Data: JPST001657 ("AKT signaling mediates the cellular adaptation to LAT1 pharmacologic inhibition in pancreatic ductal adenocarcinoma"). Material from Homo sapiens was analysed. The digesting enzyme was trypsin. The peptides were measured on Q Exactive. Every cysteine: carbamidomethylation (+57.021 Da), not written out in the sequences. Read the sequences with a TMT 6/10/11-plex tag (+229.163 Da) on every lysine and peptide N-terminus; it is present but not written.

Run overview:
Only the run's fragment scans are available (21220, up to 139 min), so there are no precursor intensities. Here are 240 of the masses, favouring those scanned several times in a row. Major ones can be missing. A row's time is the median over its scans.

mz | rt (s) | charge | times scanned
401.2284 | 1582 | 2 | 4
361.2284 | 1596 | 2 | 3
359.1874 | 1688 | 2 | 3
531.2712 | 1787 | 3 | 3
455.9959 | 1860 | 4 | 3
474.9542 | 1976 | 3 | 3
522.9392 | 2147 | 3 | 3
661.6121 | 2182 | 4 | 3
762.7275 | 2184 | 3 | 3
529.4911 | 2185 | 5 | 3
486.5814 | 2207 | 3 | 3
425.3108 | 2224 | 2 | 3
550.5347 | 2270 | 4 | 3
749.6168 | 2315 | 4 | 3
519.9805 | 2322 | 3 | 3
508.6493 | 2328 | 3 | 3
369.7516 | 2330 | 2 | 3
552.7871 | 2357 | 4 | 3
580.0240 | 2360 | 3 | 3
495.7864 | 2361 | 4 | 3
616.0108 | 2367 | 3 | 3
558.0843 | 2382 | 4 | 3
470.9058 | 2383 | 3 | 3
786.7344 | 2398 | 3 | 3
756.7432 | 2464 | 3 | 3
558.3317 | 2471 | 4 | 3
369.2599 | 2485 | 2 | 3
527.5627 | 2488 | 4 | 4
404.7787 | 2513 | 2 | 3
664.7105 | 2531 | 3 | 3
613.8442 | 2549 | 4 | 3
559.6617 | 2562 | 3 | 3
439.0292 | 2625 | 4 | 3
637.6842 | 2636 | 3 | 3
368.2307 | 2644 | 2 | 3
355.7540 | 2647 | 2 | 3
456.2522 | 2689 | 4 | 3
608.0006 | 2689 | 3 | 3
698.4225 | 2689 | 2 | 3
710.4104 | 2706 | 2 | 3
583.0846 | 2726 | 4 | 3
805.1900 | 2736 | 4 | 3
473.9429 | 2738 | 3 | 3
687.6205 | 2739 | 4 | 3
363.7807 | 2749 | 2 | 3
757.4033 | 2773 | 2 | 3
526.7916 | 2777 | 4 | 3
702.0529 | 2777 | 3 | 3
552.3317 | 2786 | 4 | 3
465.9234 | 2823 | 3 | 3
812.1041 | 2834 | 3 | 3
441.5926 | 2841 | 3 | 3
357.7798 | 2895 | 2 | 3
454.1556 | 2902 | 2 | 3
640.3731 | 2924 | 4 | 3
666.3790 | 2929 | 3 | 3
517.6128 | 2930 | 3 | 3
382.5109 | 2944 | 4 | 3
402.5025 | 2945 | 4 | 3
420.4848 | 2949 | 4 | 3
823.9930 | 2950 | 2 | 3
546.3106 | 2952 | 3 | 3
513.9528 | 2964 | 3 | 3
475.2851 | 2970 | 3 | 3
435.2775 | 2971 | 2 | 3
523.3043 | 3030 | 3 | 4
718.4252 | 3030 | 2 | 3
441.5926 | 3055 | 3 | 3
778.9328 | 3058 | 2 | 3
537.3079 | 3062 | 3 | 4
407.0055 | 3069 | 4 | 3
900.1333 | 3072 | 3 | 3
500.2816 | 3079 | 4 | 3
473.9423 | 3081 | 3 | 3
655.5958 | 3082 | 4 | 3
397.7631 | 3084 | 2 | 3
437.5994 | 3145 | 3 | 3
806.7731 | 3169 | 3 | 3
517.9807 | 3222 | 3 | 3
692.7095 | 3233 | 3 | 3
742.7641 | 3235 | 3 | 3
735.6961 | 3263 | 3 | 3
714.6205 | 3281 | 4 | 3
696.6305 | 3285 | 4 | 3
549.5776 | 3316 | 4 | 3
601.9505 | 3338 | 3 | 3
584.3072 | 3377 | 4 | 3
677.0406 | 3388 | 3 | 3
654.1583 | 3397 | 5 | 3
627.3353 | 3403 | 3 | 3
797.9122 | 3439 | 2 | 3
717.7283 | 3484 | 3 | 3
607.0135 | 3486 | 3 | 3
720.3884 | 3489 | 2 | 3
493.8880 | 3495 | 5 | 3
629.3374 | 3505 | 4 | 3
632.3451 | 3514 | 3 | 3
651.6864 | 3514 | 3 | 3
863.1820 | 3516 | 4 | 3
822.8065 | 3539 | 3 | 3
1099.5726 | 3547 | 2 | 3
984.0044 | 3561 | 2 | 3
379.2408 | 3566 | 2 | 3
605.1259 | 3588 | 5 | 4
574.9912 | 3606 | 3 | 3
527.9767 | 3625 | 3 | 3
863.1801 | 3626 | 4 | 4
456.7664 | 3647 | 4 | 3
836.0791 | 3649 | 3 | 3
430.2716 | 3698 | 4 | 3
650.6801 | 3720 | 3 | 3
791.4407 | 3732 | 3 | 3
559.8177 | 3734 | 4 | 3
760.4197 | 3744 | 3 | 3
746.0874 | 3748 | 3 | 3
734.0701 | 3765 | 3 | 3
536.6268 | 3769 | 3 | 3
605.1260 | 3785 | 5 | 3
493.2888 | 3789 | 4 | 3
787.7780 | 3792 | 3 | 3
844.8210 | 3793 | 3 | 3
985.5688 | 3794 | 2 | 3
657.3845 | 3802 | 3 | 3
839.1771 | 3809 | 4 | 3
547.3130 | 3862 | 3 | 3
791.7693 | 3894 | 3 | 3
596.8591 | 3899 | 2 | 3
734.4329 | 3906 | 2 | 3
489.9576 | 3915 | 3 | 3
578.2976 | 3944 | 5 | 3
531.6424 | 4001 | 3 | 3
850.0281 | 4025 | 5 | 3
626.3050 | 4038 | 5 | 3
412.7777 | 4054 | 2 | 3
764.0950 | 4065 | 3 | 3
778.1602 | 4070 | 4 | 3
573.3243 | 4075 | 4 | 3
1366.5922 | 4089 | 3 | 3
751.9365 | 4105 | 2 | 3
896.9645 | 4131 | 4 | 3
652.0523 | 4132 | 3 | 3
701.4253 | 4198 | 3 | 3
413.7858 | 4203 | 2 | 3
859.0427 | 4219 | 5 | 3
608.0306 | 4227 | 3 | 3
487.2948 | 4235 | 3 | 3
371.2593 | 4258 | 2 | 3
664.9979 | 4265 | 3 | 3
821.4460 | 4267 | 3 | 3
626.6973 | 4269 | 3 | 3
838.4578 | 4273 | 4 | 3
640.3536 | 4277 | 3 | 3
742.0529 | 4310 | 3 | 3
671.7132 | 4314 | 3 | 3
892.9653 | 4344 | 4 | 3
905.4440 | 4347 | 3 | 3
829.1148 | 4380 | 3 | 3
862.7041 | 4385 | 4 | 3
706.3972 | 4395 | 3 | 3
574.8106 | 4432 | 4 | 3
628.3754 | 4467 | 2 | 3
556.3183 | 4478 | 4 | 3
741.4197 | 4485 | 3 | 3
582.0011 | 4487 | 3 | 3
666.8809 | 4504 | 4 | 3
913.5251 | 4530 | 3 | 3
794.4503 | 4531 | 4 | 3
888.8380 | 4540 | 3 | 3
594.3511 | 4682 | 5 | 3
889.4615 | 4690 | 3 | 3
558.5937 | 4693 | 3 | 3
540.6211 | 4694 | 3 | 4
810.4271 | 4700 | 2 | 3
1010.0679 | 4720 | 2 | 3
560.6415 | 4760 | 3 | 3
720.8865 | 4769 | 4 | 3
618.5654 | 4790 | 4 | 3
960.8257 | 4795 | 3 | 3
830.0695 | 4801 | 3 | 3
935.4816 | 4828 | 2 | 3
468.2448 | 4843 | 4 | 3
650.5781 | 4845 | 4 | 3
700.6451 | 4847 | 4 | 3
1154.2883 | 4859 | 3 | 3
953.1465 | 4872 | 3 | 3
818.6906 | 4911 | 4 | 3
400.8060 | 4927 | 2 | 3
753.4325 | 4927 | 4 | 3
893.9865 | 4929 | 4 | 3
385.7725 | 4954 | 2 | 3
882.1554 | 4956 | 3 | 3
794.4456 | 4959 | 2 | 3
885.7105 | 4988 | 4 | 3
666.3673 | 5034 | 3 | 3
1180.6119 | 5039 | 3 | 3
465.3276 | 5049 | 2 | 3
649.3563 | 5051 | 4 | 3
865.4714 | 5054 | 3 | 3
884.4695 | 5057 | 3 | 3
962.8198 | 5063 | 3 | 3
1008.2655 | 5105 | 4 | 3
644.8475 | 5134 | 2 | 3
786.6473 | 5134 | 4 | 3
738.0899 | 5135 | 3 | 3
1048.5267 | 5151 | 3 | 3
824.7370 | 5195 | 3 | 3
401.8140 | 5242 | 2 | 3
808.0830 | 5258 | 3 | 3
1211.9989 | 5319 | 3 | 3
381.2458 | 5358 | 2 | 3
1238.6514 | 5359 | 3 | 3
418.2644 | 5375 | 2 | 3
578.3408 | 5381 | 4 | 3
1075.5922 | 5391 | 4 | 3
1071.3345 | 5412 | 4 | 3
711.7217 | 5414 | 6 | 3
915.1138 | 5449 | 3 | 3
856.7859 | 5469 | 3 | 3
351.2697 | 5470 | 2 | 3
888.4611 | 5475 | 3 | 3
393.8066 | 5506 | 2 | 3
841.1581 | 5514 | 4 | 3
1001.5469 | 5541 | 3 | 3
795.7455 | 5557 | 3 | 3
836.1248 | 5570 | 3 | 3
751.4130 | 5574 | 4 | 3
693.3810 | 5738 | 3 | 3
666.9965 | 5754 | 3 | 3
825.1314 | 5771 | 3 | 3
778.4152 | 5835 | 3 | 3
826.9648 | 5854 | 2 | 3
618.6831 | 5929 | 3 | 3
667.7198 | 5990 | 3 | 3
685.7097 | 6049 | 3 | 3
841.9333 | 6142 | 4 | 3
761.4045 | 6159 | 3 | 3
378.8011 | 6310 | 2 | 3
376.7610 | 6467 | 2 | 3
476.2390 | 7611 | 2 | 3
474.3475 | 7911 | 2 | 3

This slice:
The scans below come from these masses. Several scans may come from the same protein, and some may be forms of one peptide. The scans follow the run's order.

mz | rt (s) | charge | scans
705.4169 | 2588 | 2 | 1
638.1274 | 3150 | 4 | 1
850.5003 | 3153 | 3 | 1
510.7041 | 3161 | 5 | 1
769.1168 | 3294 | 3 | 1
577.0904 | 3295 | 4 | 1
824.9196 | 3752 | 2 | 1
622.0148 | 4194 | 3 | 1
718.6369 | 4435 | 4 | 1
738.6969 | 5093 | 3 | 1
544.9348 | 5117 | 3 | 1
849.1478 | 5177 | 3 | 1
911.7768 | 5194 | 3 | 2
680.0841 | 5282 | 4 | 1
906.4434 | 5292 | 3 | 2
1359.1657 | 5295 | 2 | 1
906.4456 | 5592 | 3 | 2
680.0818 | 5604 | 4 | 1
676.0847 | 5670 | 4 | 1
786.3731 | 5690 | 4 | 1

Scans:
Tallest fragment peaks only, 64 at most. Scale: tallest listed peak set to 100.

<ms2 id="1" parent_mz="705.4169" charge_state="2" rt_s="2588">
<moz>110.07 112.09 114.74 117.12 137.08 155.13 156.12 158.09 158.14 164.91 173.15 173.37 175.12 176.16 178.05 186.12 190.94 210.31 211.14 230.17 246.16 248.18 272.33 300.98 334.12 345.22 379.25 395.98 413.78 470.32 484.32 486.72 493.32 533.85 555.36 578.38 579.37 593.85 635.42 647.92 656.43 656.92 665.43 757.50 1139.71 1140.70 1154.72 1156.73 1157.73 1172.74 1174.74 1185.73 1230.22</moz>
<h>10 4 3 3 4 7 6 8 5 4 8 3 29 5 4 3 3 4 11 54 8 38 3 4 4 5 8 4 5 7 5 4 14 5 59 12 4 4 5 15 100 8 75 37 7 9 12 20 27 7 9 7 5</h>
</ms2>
Interpreted peaks: 112.09 Imm-R-NH3; 158.09 y1-NH3; 175.12 y1; 230.17 tag ion; 246.16 y2; 345.22 y3; 484.32 b5-H3PO4²⁺; 533.85 b6-H3PO4²⁺; 555.36 y5; 656.43 parent-H3PO4²⁺; 757.50 b3-H3PO4
First choice: SKT(ph)PLVAR
P(correct): 0.90
Alternatives: S(ph)KTPLVAR (confidence 0.05)
Same sequence; the site is what is uncertain.

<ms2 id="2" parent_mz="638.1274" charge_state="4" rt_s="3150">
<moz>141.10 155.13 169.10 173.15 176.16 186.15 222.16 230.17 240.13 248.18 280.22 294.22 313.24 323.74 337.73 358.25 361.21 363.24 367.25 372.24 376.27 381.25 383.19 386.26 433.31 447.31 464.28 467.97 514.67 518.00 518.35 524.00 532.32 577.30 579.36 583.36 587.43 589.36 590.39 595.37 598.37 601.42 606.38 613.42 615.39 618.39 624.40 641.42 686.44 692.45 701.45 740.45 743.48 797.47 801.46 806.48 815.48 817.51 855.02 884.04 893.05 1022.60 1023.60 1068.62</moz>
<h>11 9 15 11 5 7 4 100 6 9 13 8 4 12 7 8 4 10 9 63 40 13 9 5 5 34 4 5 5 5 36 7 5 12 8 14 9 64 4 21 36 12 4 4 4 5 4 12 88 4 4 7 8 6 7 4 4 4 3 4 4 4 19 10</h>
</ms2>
Interpreted peaks: 230.17 tag ion; 240.13 internal PAA; 294.22 b1²⁺; 337.73 b2²⁺; 372.24 b3-H3PO4²⁺; 376.27 y1; 383.19 internal PAVD; 447.31 y2; 464.28 b5-H3PO4²⁺; 518.35 y3; 587.43 b1; 641.42 internal PSVK; 686.44 y5; 692.45 b7-H3PO4²⁺; 743.48 b3-H3PO4; 801.46 y6; 855.02 y13²⁺; 1068.62 y9
First choice: KSS(ph)PSVKPAVDPAAAK
P(correct): 0.95

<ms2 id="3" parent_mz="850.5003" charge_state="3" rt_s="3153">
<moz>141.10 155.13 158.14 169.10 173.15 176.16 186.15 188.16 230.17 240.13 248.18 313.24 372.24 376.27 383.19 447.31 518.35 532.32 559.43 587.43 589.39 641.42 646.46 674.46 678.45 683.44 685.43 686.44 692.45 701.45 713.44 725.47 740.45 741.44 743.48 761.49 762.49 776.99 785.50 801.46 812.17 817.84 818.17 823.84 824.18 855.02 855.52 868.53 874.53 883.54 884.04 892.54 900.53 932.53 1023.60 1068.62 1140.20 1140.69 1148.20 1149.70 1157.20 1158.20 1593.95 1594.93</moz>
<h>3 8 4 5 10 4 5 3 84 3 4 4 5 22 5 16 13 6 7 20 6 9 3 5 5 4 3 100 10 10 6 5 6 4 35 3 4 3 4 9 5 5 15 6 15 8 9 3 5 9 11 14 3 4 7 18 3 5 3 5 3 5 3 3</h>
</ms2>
Same neutral mass as scan 2, at another charge and at about the same time. The peaks in common include scan 2's b1, y1, y2, y3, y5, y6, y9 and y13²⁺.
Interpreted peaks: 141.10 internal PA-CO; 169.10 internal PA; 230.17 tag ion; 240.13 internal PAA; 372.24 b3-H3PO4²⁺; 376.27 y1; 383.19 internal PAVD; 447.31 y2; 518.35 y3; 559.43 a1; 587.43 b1; 589.39 y4; 641.42 internal PSVK; 646.46 a2; 674.46 b2; 686.44 y5; 692.45 b7-H3PO4²⁺; 713.44 y10²⁺; 741.44 b7²⁺; 743.48 b3-H3PO4; 801.46 y6; 817.84 parent-H3PO4³⁺; 855.02 y13²⁺; 855.52 y13²⁺+i; 883.54 b11-H3PO4²⁺; 884.04 b11-H3PO4²⁺+i; 900.53 y7; 932.53 b11²⁺; 1068.62 y9
First choice: KSS(ph)PSVKPAVDPAAAK
P(correct): 0.95

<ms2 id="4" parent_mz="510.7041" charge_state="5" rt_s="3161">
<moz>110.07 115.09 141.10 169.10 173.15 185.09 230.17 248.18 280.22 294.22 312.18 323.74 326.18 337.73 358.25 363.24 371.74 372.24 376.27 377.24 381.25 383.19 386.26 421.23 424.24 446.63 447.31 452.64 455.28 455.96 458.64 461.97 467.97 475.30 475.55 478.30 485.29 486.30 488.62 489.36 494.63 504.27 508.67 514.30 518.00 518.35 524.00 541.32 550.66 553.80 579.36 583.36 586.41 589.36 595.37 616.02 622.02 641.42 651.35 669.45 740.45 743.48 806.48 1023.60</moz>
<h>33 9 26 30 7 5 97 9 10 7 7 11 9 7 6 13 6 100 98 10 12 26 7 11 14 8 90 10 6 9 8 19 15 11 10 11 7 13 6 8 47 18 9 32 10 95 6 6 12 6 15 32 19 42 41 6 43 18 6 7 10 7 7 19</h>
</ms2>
The same neutral mass as scan 2, at another charge and at about the same time. Recurring here: scan 2's b1²⁺, b2²⁺, y1, y2 and y3.
Interpreted peaks: 141.10 internal PA-CO; 169.10 internal PA; 185.09 internal PS; 230.17 tag ion; 294.22 b1²⁺; 337.73 b2²⁺; 372.24 b3-H3PO4²⁺; 376.27 y1; 383.19 internal PAVD; 421.23 b3²⁺; 447.31 y2; 494.63 b7³⁺; 504.27 b5-H2O²⁺; 518.35 y3; 550.66 b9³⁺; 553.80 b6-H2O²⁺; 622.02 b11³⁺; 641.42 internal PSVK; 743.48 b3-H3PO4
First choice: KSS(ph)PSVKPAVDPAAAK
P(correct): 0.95

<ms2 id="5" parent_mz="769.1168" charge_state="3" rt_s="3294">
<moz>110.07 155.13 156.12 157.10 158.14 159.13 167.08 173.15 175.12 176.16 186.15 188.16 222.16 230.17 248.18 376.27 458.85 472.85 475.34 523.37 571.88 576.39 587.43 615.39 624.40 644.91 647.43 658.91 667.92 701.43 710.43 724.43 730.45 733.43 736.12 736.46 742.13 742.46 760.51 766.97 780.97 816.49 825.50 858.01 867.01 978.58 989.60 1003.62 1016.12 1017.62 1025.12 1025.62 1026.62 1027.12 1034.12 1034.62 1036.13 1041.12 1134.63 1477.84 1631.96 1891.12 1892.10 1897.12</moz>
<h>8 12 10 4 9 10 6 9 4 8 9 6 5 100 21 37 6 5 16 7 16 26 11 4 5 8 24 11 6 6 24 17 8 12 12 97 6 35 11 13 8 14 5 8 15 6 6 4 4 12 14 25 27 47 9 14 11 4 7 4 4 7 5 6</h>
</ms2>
Interpreted peaks: 230.17 tag ion; 376.27 y1; 472.85 b2²⁺; 475.34 y2; 571.88 b4-H3PO4²⁺; 576.39 y3; 587.43 b1; 615.39 b5-H3PO4²⁺; 647.43 y4; 658.91 b6-H3PO4²⁺; 724.43 b7-H3PO4²⁺; 736.46 parent-H3PO4³⁺; 760.51 y5; 780.97 b8-H3PO4²⁺; 816.49 b9-H3PO4²⁺; 867.01 b10-H3PO4²⁺; 978.58 y7; 1134.63 y9-H3PO4
First choice: KKES(ph)SSMLATVK
P(correct): 0.95

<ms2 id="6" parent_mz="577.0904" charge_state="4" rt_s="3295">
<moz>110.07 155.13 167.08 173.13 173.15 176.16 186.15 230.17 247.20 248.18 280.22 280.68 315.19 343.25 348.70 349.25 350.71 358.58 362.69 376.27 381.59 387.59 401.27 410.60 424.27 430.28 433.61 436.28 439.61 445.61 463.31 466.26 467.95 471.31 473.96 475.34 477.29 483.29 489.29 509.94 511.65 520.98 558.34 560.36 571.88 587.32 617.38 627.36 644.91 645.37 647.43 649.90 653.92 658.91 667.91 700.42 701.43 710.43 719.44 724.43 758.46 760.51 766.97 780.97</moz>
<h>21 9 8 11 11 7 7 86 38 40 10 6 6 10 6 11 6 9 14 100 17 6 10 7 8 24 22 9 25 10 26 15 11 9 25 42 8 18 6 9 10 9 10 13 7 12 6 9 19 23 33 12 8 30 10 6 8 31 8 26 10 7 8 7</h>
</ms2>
Same neutral mass as scan 5, in a different charge state and at about the same time. The peaks in common include scan 5's y1, y2, y4 and y5.
Interpreted peaks: 230.17 tag ion; 358.58 b3³⁺; 376.27 y1; 475.34 y2; 571.88 b4-H3PO4²⁺; 647.43 y4; 658.91 b6-H3PO4²⁺; 724.43 b7-H3PO4²⁺; 760.51 y5; 780.97 b8-H3PO4²⁺
First choice: KKES(ph)SSMLATVK
P(correct): 0.80
Alternatives: KKESS(ph)SMLATVK (confidence 0.10); KKESSS(ph)MLATVK (confidence 0.10)
Same sequence; the site is what is uncertain.

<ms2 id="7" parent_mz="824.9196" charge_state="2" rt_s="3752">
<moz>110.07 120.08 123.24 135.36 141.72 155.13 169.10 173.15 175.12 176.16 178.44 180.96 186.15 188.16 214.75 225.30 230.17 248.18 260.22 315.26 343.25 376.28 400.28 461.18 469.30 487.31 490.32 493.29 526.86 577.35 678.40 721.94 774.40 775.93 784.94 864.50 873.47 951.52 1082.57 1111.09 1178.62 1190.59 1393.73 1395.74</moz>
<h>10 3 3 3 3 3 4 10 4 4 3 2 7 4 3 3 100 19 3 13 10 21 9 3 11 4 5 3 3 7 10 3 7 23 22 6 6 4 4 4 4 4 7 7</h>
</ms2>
Interpreted peaks: 230.17 tag ion; 315.26 a1; 343.25 b1; 376.28 y1; 400.28 b2; 469.30 b3-H3PO4; 490.32 y2; 577.35 y3; 678.40 y4; 774.40 b6-H3PO4; 775.93 parent-H3PO4²⁺; 864.50 y6; 873.47 b7-H3PO4; 951.52 y7; 1082.57 y8
First choice: IGS(ph)MSSVTSNK
P(correct): 0.95

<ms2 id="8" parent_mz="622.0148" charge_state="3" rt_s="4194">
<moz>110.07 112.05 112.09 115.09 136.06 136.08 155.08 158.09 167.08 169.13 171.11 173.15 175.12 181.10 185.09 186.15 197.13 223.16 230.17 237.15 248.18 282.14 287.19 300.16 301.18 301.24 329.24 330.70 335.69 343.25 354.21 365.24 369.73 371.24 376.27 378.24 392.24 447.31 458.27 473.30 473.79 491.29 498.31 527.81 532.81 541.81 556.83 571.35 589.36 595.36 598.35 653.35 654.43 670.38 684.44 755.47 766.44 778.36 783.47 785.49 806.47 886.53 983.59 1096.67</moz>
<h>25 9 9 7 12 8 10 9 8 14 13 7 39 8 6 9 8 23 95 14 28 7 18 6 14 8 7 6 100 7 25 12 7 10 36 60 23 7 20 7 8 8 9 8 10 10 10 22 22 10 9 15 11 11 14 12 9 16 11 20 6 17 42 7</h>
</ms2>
Interpreted peaks: 112.09 Imm-R-NH3; 158.09 y1-NH3; 167.08 internal SP-H2O; 169.13 internal PV-CO; 175.12 y1; 185.09 internal SP; 197.13 internal PV; 230.17 tag ion; 237.15 b2²⁺; 282.14 internal PTT-H2O; 300.16 internal PTT; 301.18 b3²⁺; 335.69 b4-H3PO4²⁺; 354.21 y3-NH3; 371.24 y3; 392.24 b5-H3PO4²⁺; 458.27 y4; 473.30 b2; 491.29 b7-H3PO4²⁺; 541.81 b8-H3PO4²⁺; 571.35 y5; 589.36 parent-H3PO4³⁺; 598.35 b9-H3PO4²⁺; 670.38 b4-H3PO4; 684.44 y6; 783.47 b5-H3PO4; 785.49 y7; 886.53 y8; 983.59 y9; 1096.67 y10
First choice: RSQS(ph)LPTTLLSPVR
P(correct): 0.99

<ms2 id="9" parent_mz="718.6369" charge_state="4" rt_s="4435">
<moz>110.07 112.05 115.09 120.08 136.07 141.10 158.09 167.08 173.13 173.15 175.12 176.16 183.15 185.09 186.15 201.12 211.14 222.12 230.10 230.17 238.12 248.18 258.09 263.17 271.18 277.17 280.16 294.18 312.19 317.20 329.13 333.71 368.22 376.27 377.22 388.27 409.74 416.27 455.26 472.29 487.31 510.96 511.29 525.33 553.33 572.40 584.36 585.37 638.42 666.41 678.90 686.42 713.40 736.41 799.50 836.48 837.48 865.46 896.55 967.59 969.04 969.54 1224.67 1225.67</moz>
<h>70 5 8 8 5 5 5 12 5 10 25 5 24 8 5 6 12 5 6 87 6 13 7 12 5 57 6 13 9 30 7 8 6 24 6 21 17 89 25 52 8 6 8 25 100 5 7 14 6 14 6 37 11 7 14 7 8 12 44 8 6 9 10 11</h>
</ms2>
Interpreted peaks: 110.07 Imm-H; 158.09 y1-NH3; 167.08 internal PS-H2O; 173.13 internal IS-CO; 175.12 y1; 183.15 internal PL-CO; 185.09 internal PS; 201.12 internal IS; 211.14 internal PL; 230.10 internal PC-CO; 230.17 tag ion; 258.09 internal PC; 271.18 y2-NH3; 277.17 b3²⁺; 294.18 internal PLT-H2O; 312.19 internal PLT; 317.20 b1; 329.13 internal PCA; 333.71 b4²⁺; 368.22 b5-H2O²⁺; 377.22 b5²⁺; 388.27 a2; 416.27 b2; 455.26 y4-NH3; 472.29 y4; 487.31 internal EK; 525.33 a3; 553.33 b3; 584.36 internal PEK; 585.37 y5; 638.42 a4; 666.41 b4; 686.42 y6; 713.40 internal PEKE; 799.50 y7; 836.48 b6-H3PO4; 837.48 b6-H3PO4+i; 896.55 y8; 967.59 y9; 969.04 y15²⁺; 969.54 y15²⁺+i; 1224.67 y11; 1225.67 y11+i
First choice: SVHIST(ph)PEKEPCAPLTIPSIR at M+1
P(correct): 0.70
Alternatives: SVHIS(ph)TPEKEPCAPLTIPSIR at M+1 (confidence 0.25)
Same sequence; the site is what is uncertain.

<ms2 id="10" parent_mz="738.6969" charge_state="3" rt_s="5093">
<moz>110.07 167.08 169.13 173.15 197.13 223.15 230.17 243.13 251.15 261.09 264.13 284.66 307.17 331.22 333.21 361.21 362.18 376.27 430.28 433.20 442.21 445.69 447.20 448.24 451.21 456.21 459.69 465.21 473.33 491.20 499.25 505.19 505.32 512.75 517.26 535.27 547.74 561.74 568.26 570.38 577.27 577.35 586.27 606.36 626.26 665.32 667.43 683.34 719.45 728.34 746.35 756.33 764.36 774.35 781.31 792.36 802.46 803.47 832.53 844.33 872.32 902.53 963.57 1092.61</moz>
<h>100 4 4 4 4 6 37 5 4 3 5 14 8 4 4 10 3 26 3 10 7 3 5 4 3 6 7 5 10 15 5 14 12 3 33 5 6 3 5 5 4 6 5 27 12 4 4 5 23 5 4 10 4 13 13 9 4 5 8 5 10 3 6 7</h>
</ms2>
Interpreted peaks: 110.07 Imm-H; 223.15 internal HI-CO; 230.17 tag ion; 243.13 internal IE; 251.15 internal HI; 261.09 internal EM; 333.21 a1; 361.21 b1; 376.27 y1; 448.24 b2; 456.21 b6-H3PO4²⁺; 505.19 b6²⁺; 505.32 y2; 512.75 b7-H3PO4²⁺; 517.26 b3-H3PO4; 561.74 b7²⁺; 577.27 b8-H3PO4²⁺; 606.36 y3; 626.26 b8²⁺; 719.45 y4; 774.35 b5-H3PO4; 832.53 y5; 844.33 a5; 872.32 b5; 963.57 y6; 1092.61 y7
First choice: MSS(ph)PCHIEMILTEK
P(correct): 0.98

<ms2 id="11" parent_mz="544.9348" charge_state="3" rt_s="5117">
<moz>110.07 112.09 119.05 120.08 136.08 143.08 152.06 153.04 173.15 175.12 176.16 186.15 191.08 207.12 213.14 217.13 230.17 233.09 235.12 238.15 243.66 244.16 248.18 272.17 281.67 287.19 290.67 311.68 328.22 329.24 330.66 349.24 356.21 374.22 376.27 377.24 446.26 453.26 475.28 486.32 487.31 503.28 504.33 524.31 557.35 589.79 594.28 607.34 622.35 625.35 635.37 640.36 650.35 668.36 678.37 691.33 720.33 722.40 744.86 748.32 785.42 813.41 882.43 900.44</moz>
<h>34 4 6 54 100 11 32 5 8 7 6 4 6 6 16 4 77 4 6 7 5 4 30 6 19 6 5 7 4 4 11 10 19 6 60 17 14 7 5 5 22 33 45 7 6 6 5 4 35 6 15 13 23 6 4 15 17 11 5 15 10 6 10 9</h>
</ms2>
Interpreted peaks: 120.08 Imm-F; 136.08 Imm-Y; 230.17 tag ion; 244.16 y2-NH3²⁺; 349.24 a1; 376.27 y1; 377.24 b1; 446.26 b2-H3PO4; 486.32 y2-H2O; 487.31 y2-NH3; 503.28 b3-H3PO4; 504.33 y2; 635.37 y3; 650.35 b4-H3PO4; 720.33 a4; 722.40 y4; 748.32 b4; 813.41 b5-H3PO4; 900.44 b6-H3PO4
First choice: FS(ph)GFYSMQK
P(correct): 0.99

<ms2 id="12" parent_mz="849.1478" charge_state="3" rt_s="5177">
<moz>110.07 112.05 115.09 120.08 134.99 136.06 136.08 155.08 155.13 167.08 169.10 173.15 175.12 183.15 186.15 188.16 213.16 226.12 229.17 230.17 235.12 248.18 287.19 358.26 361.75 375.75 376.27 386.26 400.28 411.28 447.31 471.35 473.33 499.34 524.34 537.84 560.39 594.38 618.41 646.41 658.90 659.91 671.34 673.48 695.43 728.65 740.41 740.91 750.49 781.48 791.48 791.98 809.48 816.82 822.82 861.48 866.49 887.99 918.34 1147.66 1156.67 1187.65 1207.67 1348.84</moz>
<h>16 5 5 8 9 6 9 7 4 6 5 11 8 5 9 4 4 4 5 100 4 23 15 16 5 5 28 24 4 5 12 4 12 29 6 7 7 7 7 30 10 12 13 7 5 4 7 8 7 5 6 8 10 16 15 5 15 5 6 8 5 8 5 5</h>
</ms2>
Interpreted peaks: 120.08 Imm-F; 136.08 Imm-Y; 230.17 tag ion; 287.19 b1; 358.26 a2; 376.27 y1; 386.26 b2; 447.31 y2; 471.35 a3; 499.34 b3; 560.39 y3; 618.41 a4; 646.41 b4; 673.48 y4; 781.48 a5; 809.48 b5; 866.49 b6; 887.99 b13-H3PO4²⁺
First choice: GVLFYGPPGCGKT(ph)LLAK
P(correct): 0.99

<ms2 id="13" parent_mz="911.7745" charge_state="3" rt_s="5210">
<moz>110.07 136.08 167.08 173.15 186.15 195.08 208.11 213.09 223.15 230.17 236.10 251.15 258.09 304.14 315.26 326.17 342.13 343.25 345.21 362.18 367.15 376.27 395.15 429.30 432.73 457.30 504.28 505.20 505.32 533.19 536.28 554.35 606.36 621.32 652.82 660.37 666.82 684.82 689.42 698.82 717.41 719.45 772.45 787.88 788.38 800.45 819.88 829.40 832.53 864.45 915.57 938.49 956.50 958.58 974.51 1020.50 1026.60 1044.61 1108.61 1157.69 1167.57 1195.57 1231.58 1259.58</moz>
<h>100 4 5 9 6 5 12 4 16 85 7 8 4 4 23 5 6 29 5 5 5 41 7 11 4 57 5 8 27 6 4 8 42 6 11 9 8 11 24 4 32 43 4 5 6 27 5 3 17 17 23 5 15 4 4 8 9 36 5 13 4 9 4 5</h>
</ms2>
Compared with scan 10, this peptide measures about 519.23 Da heavier. Shared peaks include that scan's y1, y2, y3, y4 and y5.
Interpreted peaks: 110.07 Imm-H; 136.08 Imm-Y; 223.15 internal HI-CO; 230.17 tag ion; 251.15 internal HI; 258.09 internal PC; 315.26 a1; 343.25 b1; 376.27 y1; 395.15 internal PCH; 429.30 a2; 457.30 b2; 505.32 y2; 554.35 b3; 606.36 y3; 689.42 a4; 717.41 b4; 719.45 y4; 800.45 b5-CH4SO; 832.53 y5; 864.45 b5; 915.57 y6-CH4SO; 1020.50 b7-H3PO4; 1044.61 y7-CH4SO; 1108.61 y7; 1157.69 y8-CH4SO
First choice: INPYM(ox)SS(ph)PCHIEM(ox)ILTEK
P(correct): 0.75
Alternatives: INPYM(ox)S(ph)SPCHIEM(ox)ILTEK (confidence 0.25)
Same sequence; the site is what is uncertain.

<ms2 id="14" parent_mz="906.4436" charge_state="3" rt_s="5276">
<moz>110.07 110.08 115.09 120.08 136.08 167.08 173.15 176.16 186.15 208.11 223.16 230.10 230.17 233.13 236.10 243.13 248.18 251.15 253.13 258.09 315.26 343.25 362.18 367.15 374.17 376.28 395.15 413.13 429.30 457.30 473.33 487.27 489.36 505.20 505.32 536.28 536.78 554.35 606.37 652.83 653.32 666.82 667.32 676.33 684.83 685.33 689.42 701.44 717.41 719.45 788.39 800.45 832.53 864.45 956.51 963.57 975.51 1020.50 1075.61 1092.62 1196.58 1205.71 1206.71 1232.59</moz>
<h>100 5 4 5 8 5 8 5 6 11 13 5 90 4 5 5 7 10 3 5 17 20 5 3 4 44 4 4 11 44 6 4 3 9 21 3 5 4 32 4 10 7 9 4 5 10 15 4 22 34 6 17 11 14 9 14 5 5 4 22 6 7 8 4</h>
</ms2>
Relative to scan 10, this peptide measures about 503.24 Da heavier. Shared peaks include scan 10's y1, y2, y3, y4, y5, y6 and y7. Moved by the same mass: that scan's b1 to 864.45 (b5 here).
Interpreted peaks: 110.07 Imm-H; 136.08 Imm-Y; 223.16 internal HI-CO; 230.10 internal PC-CO; 230.17 tag ion; 243.13 internal IE; 251.15 internal HI; 258.09 internal PC; 315.26 a1; 343.25 b1; 374.17 internal IEM; 376.28 y1; 395.15 internal PCH; 429.30 a2; 457.30 b2; 505.32 y2; 554.35 b3; 606.37 y3; 689.42 a4; 701.44 y4-H2O; 717.41 b4; 719.45 y4; 800.45 b5-CH4SO; 832.53 y5; 864.45 b5; 963.57 y6; 1020.50 b7-H3PO4; 1092.62 y7; 1205.71 y8; 1206.71 y8+i
First choice: INPYM(ox)SS(ph)PCHIEMILTEK
P(correct): 0.75
Alternatives: INPYM(ox)S(ph)SPCHIEMILTEK (confidence 0.25)
Same sequence; the site is what is uncertain.

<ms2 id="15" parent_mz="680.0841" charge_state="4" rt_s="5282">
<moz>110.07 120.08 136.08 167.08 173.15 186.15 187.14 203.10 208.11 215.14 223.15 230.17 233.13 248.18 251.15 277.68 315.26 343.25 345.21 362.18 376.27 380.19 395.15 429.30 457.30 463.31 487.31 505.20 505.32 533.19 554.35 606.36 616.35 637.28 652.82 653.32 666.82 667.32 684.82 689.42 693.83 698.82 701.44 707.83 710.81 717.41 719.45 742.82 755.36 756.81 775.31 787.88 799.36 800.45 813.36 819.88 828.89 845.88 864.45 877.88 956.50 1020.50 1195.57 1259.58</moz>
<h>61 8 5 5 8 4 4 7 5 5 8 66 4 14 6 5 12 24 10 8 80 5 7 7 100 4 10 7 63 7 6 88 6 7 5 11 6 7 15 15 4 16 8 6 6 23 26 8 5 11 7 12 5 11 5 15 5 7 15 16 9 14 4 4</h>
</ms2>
Relative to scan 10, the neutral mass is about 503.24 Da heavier. Recurring here: scan 10's y1, y2, y3 and y4. Shifted by that mass, divided by the ion's charge: scan 10's b1 to 864.45 (b5 here), b6²⁺ to 756.81 (b10²⁺ here), b7²⁺ to 813.36 (b11²⁺ here), b8²⁺ to 877.88 (b12²⁺ here).
Interpreted peaks: 110.07 Imm-H; 136.08 Imm-Y; 187.14 internal LT-CO; 215.14 internal LT; 223.15 internal HI-CO; 230.17 tag ion; 251.15 internal HI; 315.26 a1; 343.25 b1; 362.18 internal HIE-H2O; 376.27 y1; 380.19 internal HIE; 395.15 internal PCH; 429.30 a2; 457.30 b2; 487.31 y2-H2O; 505.32 y2; 554.35 b3; 606.36 y3; 637.28 internal PCHIE; 689.42 a4; 701.44 y4-H2O; 707.83 b10-H3PO4²⁺; 717.41 b4; 719.45 y4; 756.81 b10²⁺; 800.45 b5-CH4SO; 813.36 b11²⁺; 828.89 b12-H3PO4²⁺; 864.45 b5; 877.88 b12²⁺; 1020.50 b7-H3PO4
First choice: INPYM(ox)SS(ph)PCHIEMILTEK
P(correct): 0.80
Alternatives: INPYM(ox)S(ph)SPCHIEMILTEK (confidence 0.15)
Same sequence; the site is what is uncertain.

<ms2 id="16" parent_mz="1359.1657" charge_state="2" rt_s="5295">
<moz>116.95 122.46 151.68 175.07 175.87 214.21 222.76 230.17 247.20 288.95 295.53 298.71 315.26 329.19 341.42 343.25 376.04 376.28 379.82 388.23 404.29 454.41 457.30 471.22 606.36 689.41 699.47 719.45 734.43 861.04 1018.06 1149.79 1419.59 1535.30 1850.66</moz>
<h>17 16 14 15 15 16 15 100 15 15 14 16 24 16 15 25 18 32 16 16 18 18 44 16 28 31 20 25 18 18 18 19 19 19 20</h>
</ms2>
Interpreted peaks: 230.17 tag ion; 315.26 a1; 343.25 b1; 376.28 y1; 457.30 b2; 606.36 y3; 719.45 y4
First choice: INPYM(ox)SS(ph)PCHIEMILTEK
P(correct): 0.45
Alternatives: INPYM(ox)S(ph)SPCHIEMILTEK (confidence 0.20); INPY(ph)MSSPCHIEM(ox)ILTEK (confidence 0.10); INPY(ph)M(ox)SSPCHIEMILTEK (confidence 0.10)
Same sequence; the site is what is uncertain.

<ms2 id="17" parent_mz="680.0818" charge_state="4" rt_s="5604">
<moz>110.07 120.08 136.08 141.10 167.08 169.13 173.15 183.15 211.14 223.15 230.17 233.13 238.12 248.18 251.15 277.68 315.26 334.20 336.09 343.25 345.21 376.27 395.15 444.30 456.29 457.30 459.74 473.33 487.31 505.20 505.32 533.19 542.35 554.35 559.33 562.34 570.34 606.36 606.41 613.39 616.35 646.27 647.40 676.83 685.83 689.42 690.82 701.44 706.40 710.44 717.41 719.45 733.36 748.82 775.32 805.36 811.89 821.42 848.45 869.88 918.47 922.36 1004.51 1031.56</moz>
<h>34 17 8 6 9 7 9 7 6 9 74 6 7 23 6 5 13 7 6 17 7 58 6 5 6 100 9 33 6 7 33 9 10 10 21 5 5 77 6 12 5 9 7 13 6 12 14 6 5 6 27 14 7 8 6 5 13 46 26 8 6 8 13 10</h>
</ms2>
Relative to scan 10, this peptide measures about 503.23 Da heavier. Shared peaks include scan 10's y1, y2, y3 and y4.
Interpreted peaks: 110.07 Imm-H; 136.08 Imm-Y; 223.15 internal HI-CO; 230.17 tag ion; 251.15 internal HI; 315.26 a1; 343.25 b1; 376.27 y1; 395.15 internal PCH; 457.30 b2; 487.31 y2-H2O; 505.32 y2; 554.35 b3; 606.36 y3; 689.42 a4; 701.44 y4-H2O; 717.41 b4; 719.45 y4; 748.82 b10²⁺; 805.36 b11²⁺; 848.45 b5; 869.88 b12²⁺; 1004.51 b7-H3PO4
First choice: INPYMSS(ph)PCHIEM(ox)ILTEK
P(correct): 0.80
Alternatives: INPYMS(ph)SPCHIEM(ox)ILTEK (confidence 0.15)
Same sequence; the site is what is uncertain.

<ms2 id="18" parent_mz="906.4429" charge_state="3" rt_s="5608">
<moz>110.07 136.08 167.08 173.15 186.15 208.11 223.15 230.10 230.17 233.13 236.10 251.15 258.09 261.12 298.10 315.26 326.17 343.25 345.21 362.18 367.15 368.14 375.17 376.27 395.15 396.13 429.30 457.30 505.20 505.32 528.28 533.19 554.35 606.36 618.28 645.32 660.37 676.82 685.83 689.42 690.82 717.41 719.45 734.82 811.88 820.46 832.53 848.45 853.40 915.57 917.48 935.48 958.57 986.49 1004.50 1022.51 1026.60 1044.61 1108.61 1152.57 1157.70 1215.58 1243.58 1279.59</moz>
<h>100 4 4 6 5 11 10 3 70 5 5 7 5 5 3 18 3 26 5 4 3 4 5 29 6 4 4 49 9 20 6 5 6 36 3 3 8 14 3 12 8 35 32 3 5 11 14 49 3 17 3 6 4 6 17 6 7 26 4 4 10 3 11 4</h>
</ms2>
Against scan 10, the neutral mass is about 503.24 Da heavier. Recurring here: scan 10's y1, y2, y3, y4 and y5.
Interpreted peaks: 110.07 Imm-H; 136.08 Imm-Y; 223.15 internal HI-CO; 230.10 internal PC-CO; 230.17 tag ion; 233.13 internal PY-CO; 251.15 internal HI; 258.09 internal PC; 261.12 internal PY; 298.10 internal CH; 315.26 a1; 343.25 b1; 375.17 internal NPY; 376.27 y1; 395.15 internal PCH; 429.30 a2; 457.30 b2; 505.32 y2; 554.35 b3; 606.36 y3; 689.42 a4; 717.41 b4; 719.45 y4; 820.46 a5; 832.53 y5; 848.45 b5; 915.57 y6-CH4SO; 917.48 b6-H2O; 935.48 b6; 1004.50 b7-H3PO4; 1044.61 y7-CH4SO; 1108.61 y7; 1157.70 y8-CH4SO
First choice: INPYMSS(ph)PCHIEM(ox)ILTEK
P(correct): 0.98

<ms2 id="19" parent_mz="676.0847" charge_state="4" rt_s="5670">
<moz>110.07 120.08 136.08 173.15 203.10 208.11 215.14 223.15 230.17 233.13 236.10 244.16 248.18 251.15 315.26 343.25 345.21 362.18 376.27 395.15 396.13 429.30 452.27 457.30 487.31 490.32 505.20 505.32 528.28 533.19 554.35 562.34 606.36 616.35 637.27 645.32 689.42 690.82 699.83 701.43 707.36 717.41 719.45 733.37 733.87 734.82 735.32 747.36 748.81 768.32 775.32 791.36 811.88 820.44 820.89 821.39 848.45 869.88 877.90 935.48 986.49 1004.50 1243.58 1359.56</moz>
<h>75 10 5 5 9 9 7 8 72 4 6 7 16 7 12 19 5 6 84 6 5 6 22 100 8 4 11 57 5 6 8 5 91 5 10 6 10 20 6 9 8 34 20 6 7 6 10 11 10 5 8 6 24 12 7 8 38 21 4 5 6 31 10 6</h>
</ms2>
Relative to scan 18, the neutral mass is about 16.00 Da lighter. Recurring here: that scan's b3, b4, b5, b6, y1, y2, y3 and y4.
Interpreted peaks: 110.07 Imm-H; 136.08 Imm-Y; 215.14 internal LT; 223.15 internal HI-CO; 230.17 tag ion; 244.16 y2-H2O²⁺; 251.15 internal HI; 315.26 a1; 343.25 b1; 376.27 y1; 395.15 internal PCH; 429.30 a2; 457.30 b2; 487.31 y2-H2O; 505.32 y2; 554.35 b3; 606.36 y3; 637.27 internal PCHIE; 689.42 a4; 699.83 b10-H3PO4²⁺; 701.43 y4-H2O; 717.41 b4; 719.45 y4; 748.81 b10²⁺; 768.32 internal PCHIEM; 820.89 b12-H3PO4²⁺; 821.39 b12-H3PO4²⁺+i; 848.45 b5; 869.88 b12²⁺; 935.48 b6; 1004.50 b7-H3PO4; 1359.56 b9
First choice: INPYMSS(ph)PCHIEMILTEK
P(correct): 0.98

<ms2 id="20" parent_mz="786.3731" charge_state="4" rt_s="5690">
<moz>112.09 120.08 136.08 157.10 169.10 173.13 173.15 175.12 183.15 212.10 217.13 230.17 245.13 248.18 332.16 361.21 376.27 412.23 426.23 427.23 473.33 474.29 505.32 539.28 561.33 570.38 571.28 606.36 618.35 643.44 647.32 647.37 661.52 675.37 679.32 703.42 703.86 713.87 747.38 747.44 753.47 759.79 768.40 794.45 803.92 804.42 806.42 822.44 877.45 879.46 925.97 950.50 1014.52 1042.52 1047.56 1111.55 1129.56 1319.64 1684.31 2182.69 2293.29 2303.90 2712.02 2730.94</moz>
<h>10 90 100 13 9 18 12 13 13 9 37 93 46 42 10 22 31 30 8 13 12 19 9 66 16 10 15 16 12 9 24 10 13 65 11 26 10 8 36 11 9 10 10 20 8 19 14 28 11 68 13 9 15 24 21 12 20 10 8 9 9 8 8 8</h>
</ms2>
Interpreted peaks: 112.09 Imm-R-NH3; 120.08 Imm-F; 136.08 Imm-Y; 169.10 internal PA; 175.12 y1; 217.13 internal PF-CO; 230.17 tag ion; 245.13 internal PF; 332.16 internal SPF; 361.21 b1; 412.23 y4-H3PO4; 474.29 b2; 561.33 b3; 571.28 y11-H3PO4²⁺; 618.35 b4; 647.37 a5; 675.37 b5; 679.32 y13-H3PO4²⁺; 794.45 a6; 804.42 b6-H2O; 822.44 b6; 879.46 b7; 1014.52 a8; 1042.52 b8; 1111.55 b9-H2O; 1129.56 b9
First choice: MLSGGFGYSPFLSITDGNM(ox)PGTRPAS(ph)R at M+1
P(correct): 0.80
Alternatives: MLSGGFGYSPFLSITDGNM(ox)PGT(ph)RPASR at M+1 (confidence 0.20)
Same sequence; the site is what is uncertain.

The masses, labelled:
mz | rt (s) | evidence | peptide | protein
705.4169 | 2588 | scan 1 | SKT(ph)PLVAR (site uncertain) | ITPRID2
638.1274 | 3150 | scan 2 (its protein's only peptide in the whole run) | KSS(ph)PSVKPAVDPAAAK | CIAPIN1 (rests on one peptide)
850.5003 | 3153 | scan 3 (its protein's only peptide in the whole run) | KSS(ph)PSVKPAVDPAAAK | CIAPIN1 (rests on one peptide)
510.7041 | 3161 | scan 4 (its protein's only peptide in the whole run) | KSS(ph)PSVKPAVDPAAAK | CIAPIN1 (rests on one peptide)
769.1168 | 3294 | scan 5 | KKES(ph)SSMLATVK | ITPRID2
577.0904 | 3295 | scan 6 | KKES(ph)SSMLATVK (site uncertain) | ITPRID2
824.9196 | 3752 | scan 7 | IGS(ph)MSSVTSNK | ITPRID2
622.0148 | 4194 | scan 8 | RSQS(ph)LPTTLLSPVR | ITPRID2
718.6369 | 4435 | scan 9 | SVHIST(ph)PEKEPCAPLTIPSIR at M+1 (site uncertain) | ITPRID2
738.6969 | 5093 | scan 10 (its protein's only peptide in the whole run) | MSS(ph)PCHIEMILTEK | RPL17 (rests on one peptide)
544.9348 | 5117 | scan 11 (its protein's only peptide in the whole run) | FS(ph)GFYSMQK | CRIM1 (rests on one peptide)
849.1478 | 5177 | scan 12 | GVLFYGPPGCGKT(ph)LLAK | VCP
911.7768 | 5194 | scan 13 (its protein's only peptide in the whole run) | INPYM(ox)SS(ph)PCHIEM(ox)ILTEK (site uncertain) | RPL17 (rests on one peptide)
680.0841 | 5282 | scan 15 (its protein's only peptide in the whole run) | INPYM(ox)SS(ph)PCHIEMILTEK (site uncertain) | RPL17 (rests on one peptide)
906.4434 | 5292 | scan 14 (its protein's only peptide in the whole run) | INPYM(ox)SS(ph)PCHIEMILTEK (site uncertain) | RPL17 (rests on one peptide)
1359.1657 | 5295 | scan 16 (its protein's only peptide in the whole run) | INPYM(ox)SS(ph)PCHIEMILTEK (site uncertain) | RPL17 (rests on one peptide)
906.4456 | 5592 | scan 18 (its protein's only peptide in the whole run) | INPYMSS(ph)PCHIEM(ox)ILTEK | RPL17 (rests on one peptide)
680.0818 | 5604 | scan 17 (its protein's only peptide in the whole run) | INPYMSS(ph)PCHIEM(ox)ILTEK (site uncertain) | RPL17 (rests on one peptide)
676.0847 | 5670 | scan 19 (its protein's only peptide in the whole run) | INPYMSS(ph)PCHIEMILTEK | RPL17 (rests on one peptide)
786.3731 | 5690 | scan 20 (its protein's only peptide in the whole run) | MLSGGFGYSPFLSITDGNM(ox)PGTRPAS(ph)R at M+1 (site uncertain) | MLF2 (rests on one peptide)

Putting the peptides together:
- Scans 1, 5, 6, 7, 8 and 9: 5 peptides of Protein ITPRID2 (ITPRID2, P28290). These scans cover residues 268-278, 349-360, 437-457, 736-749 and 1138-1145 of its 1259 residues.
- Scans 10, 13, 14, 15, 16, 17, 18 and 19: 2 peptides of Large ribosomal subunit protein uL22 (RPL17, P18621). These scans cover residues 136-153 of its 184 residues.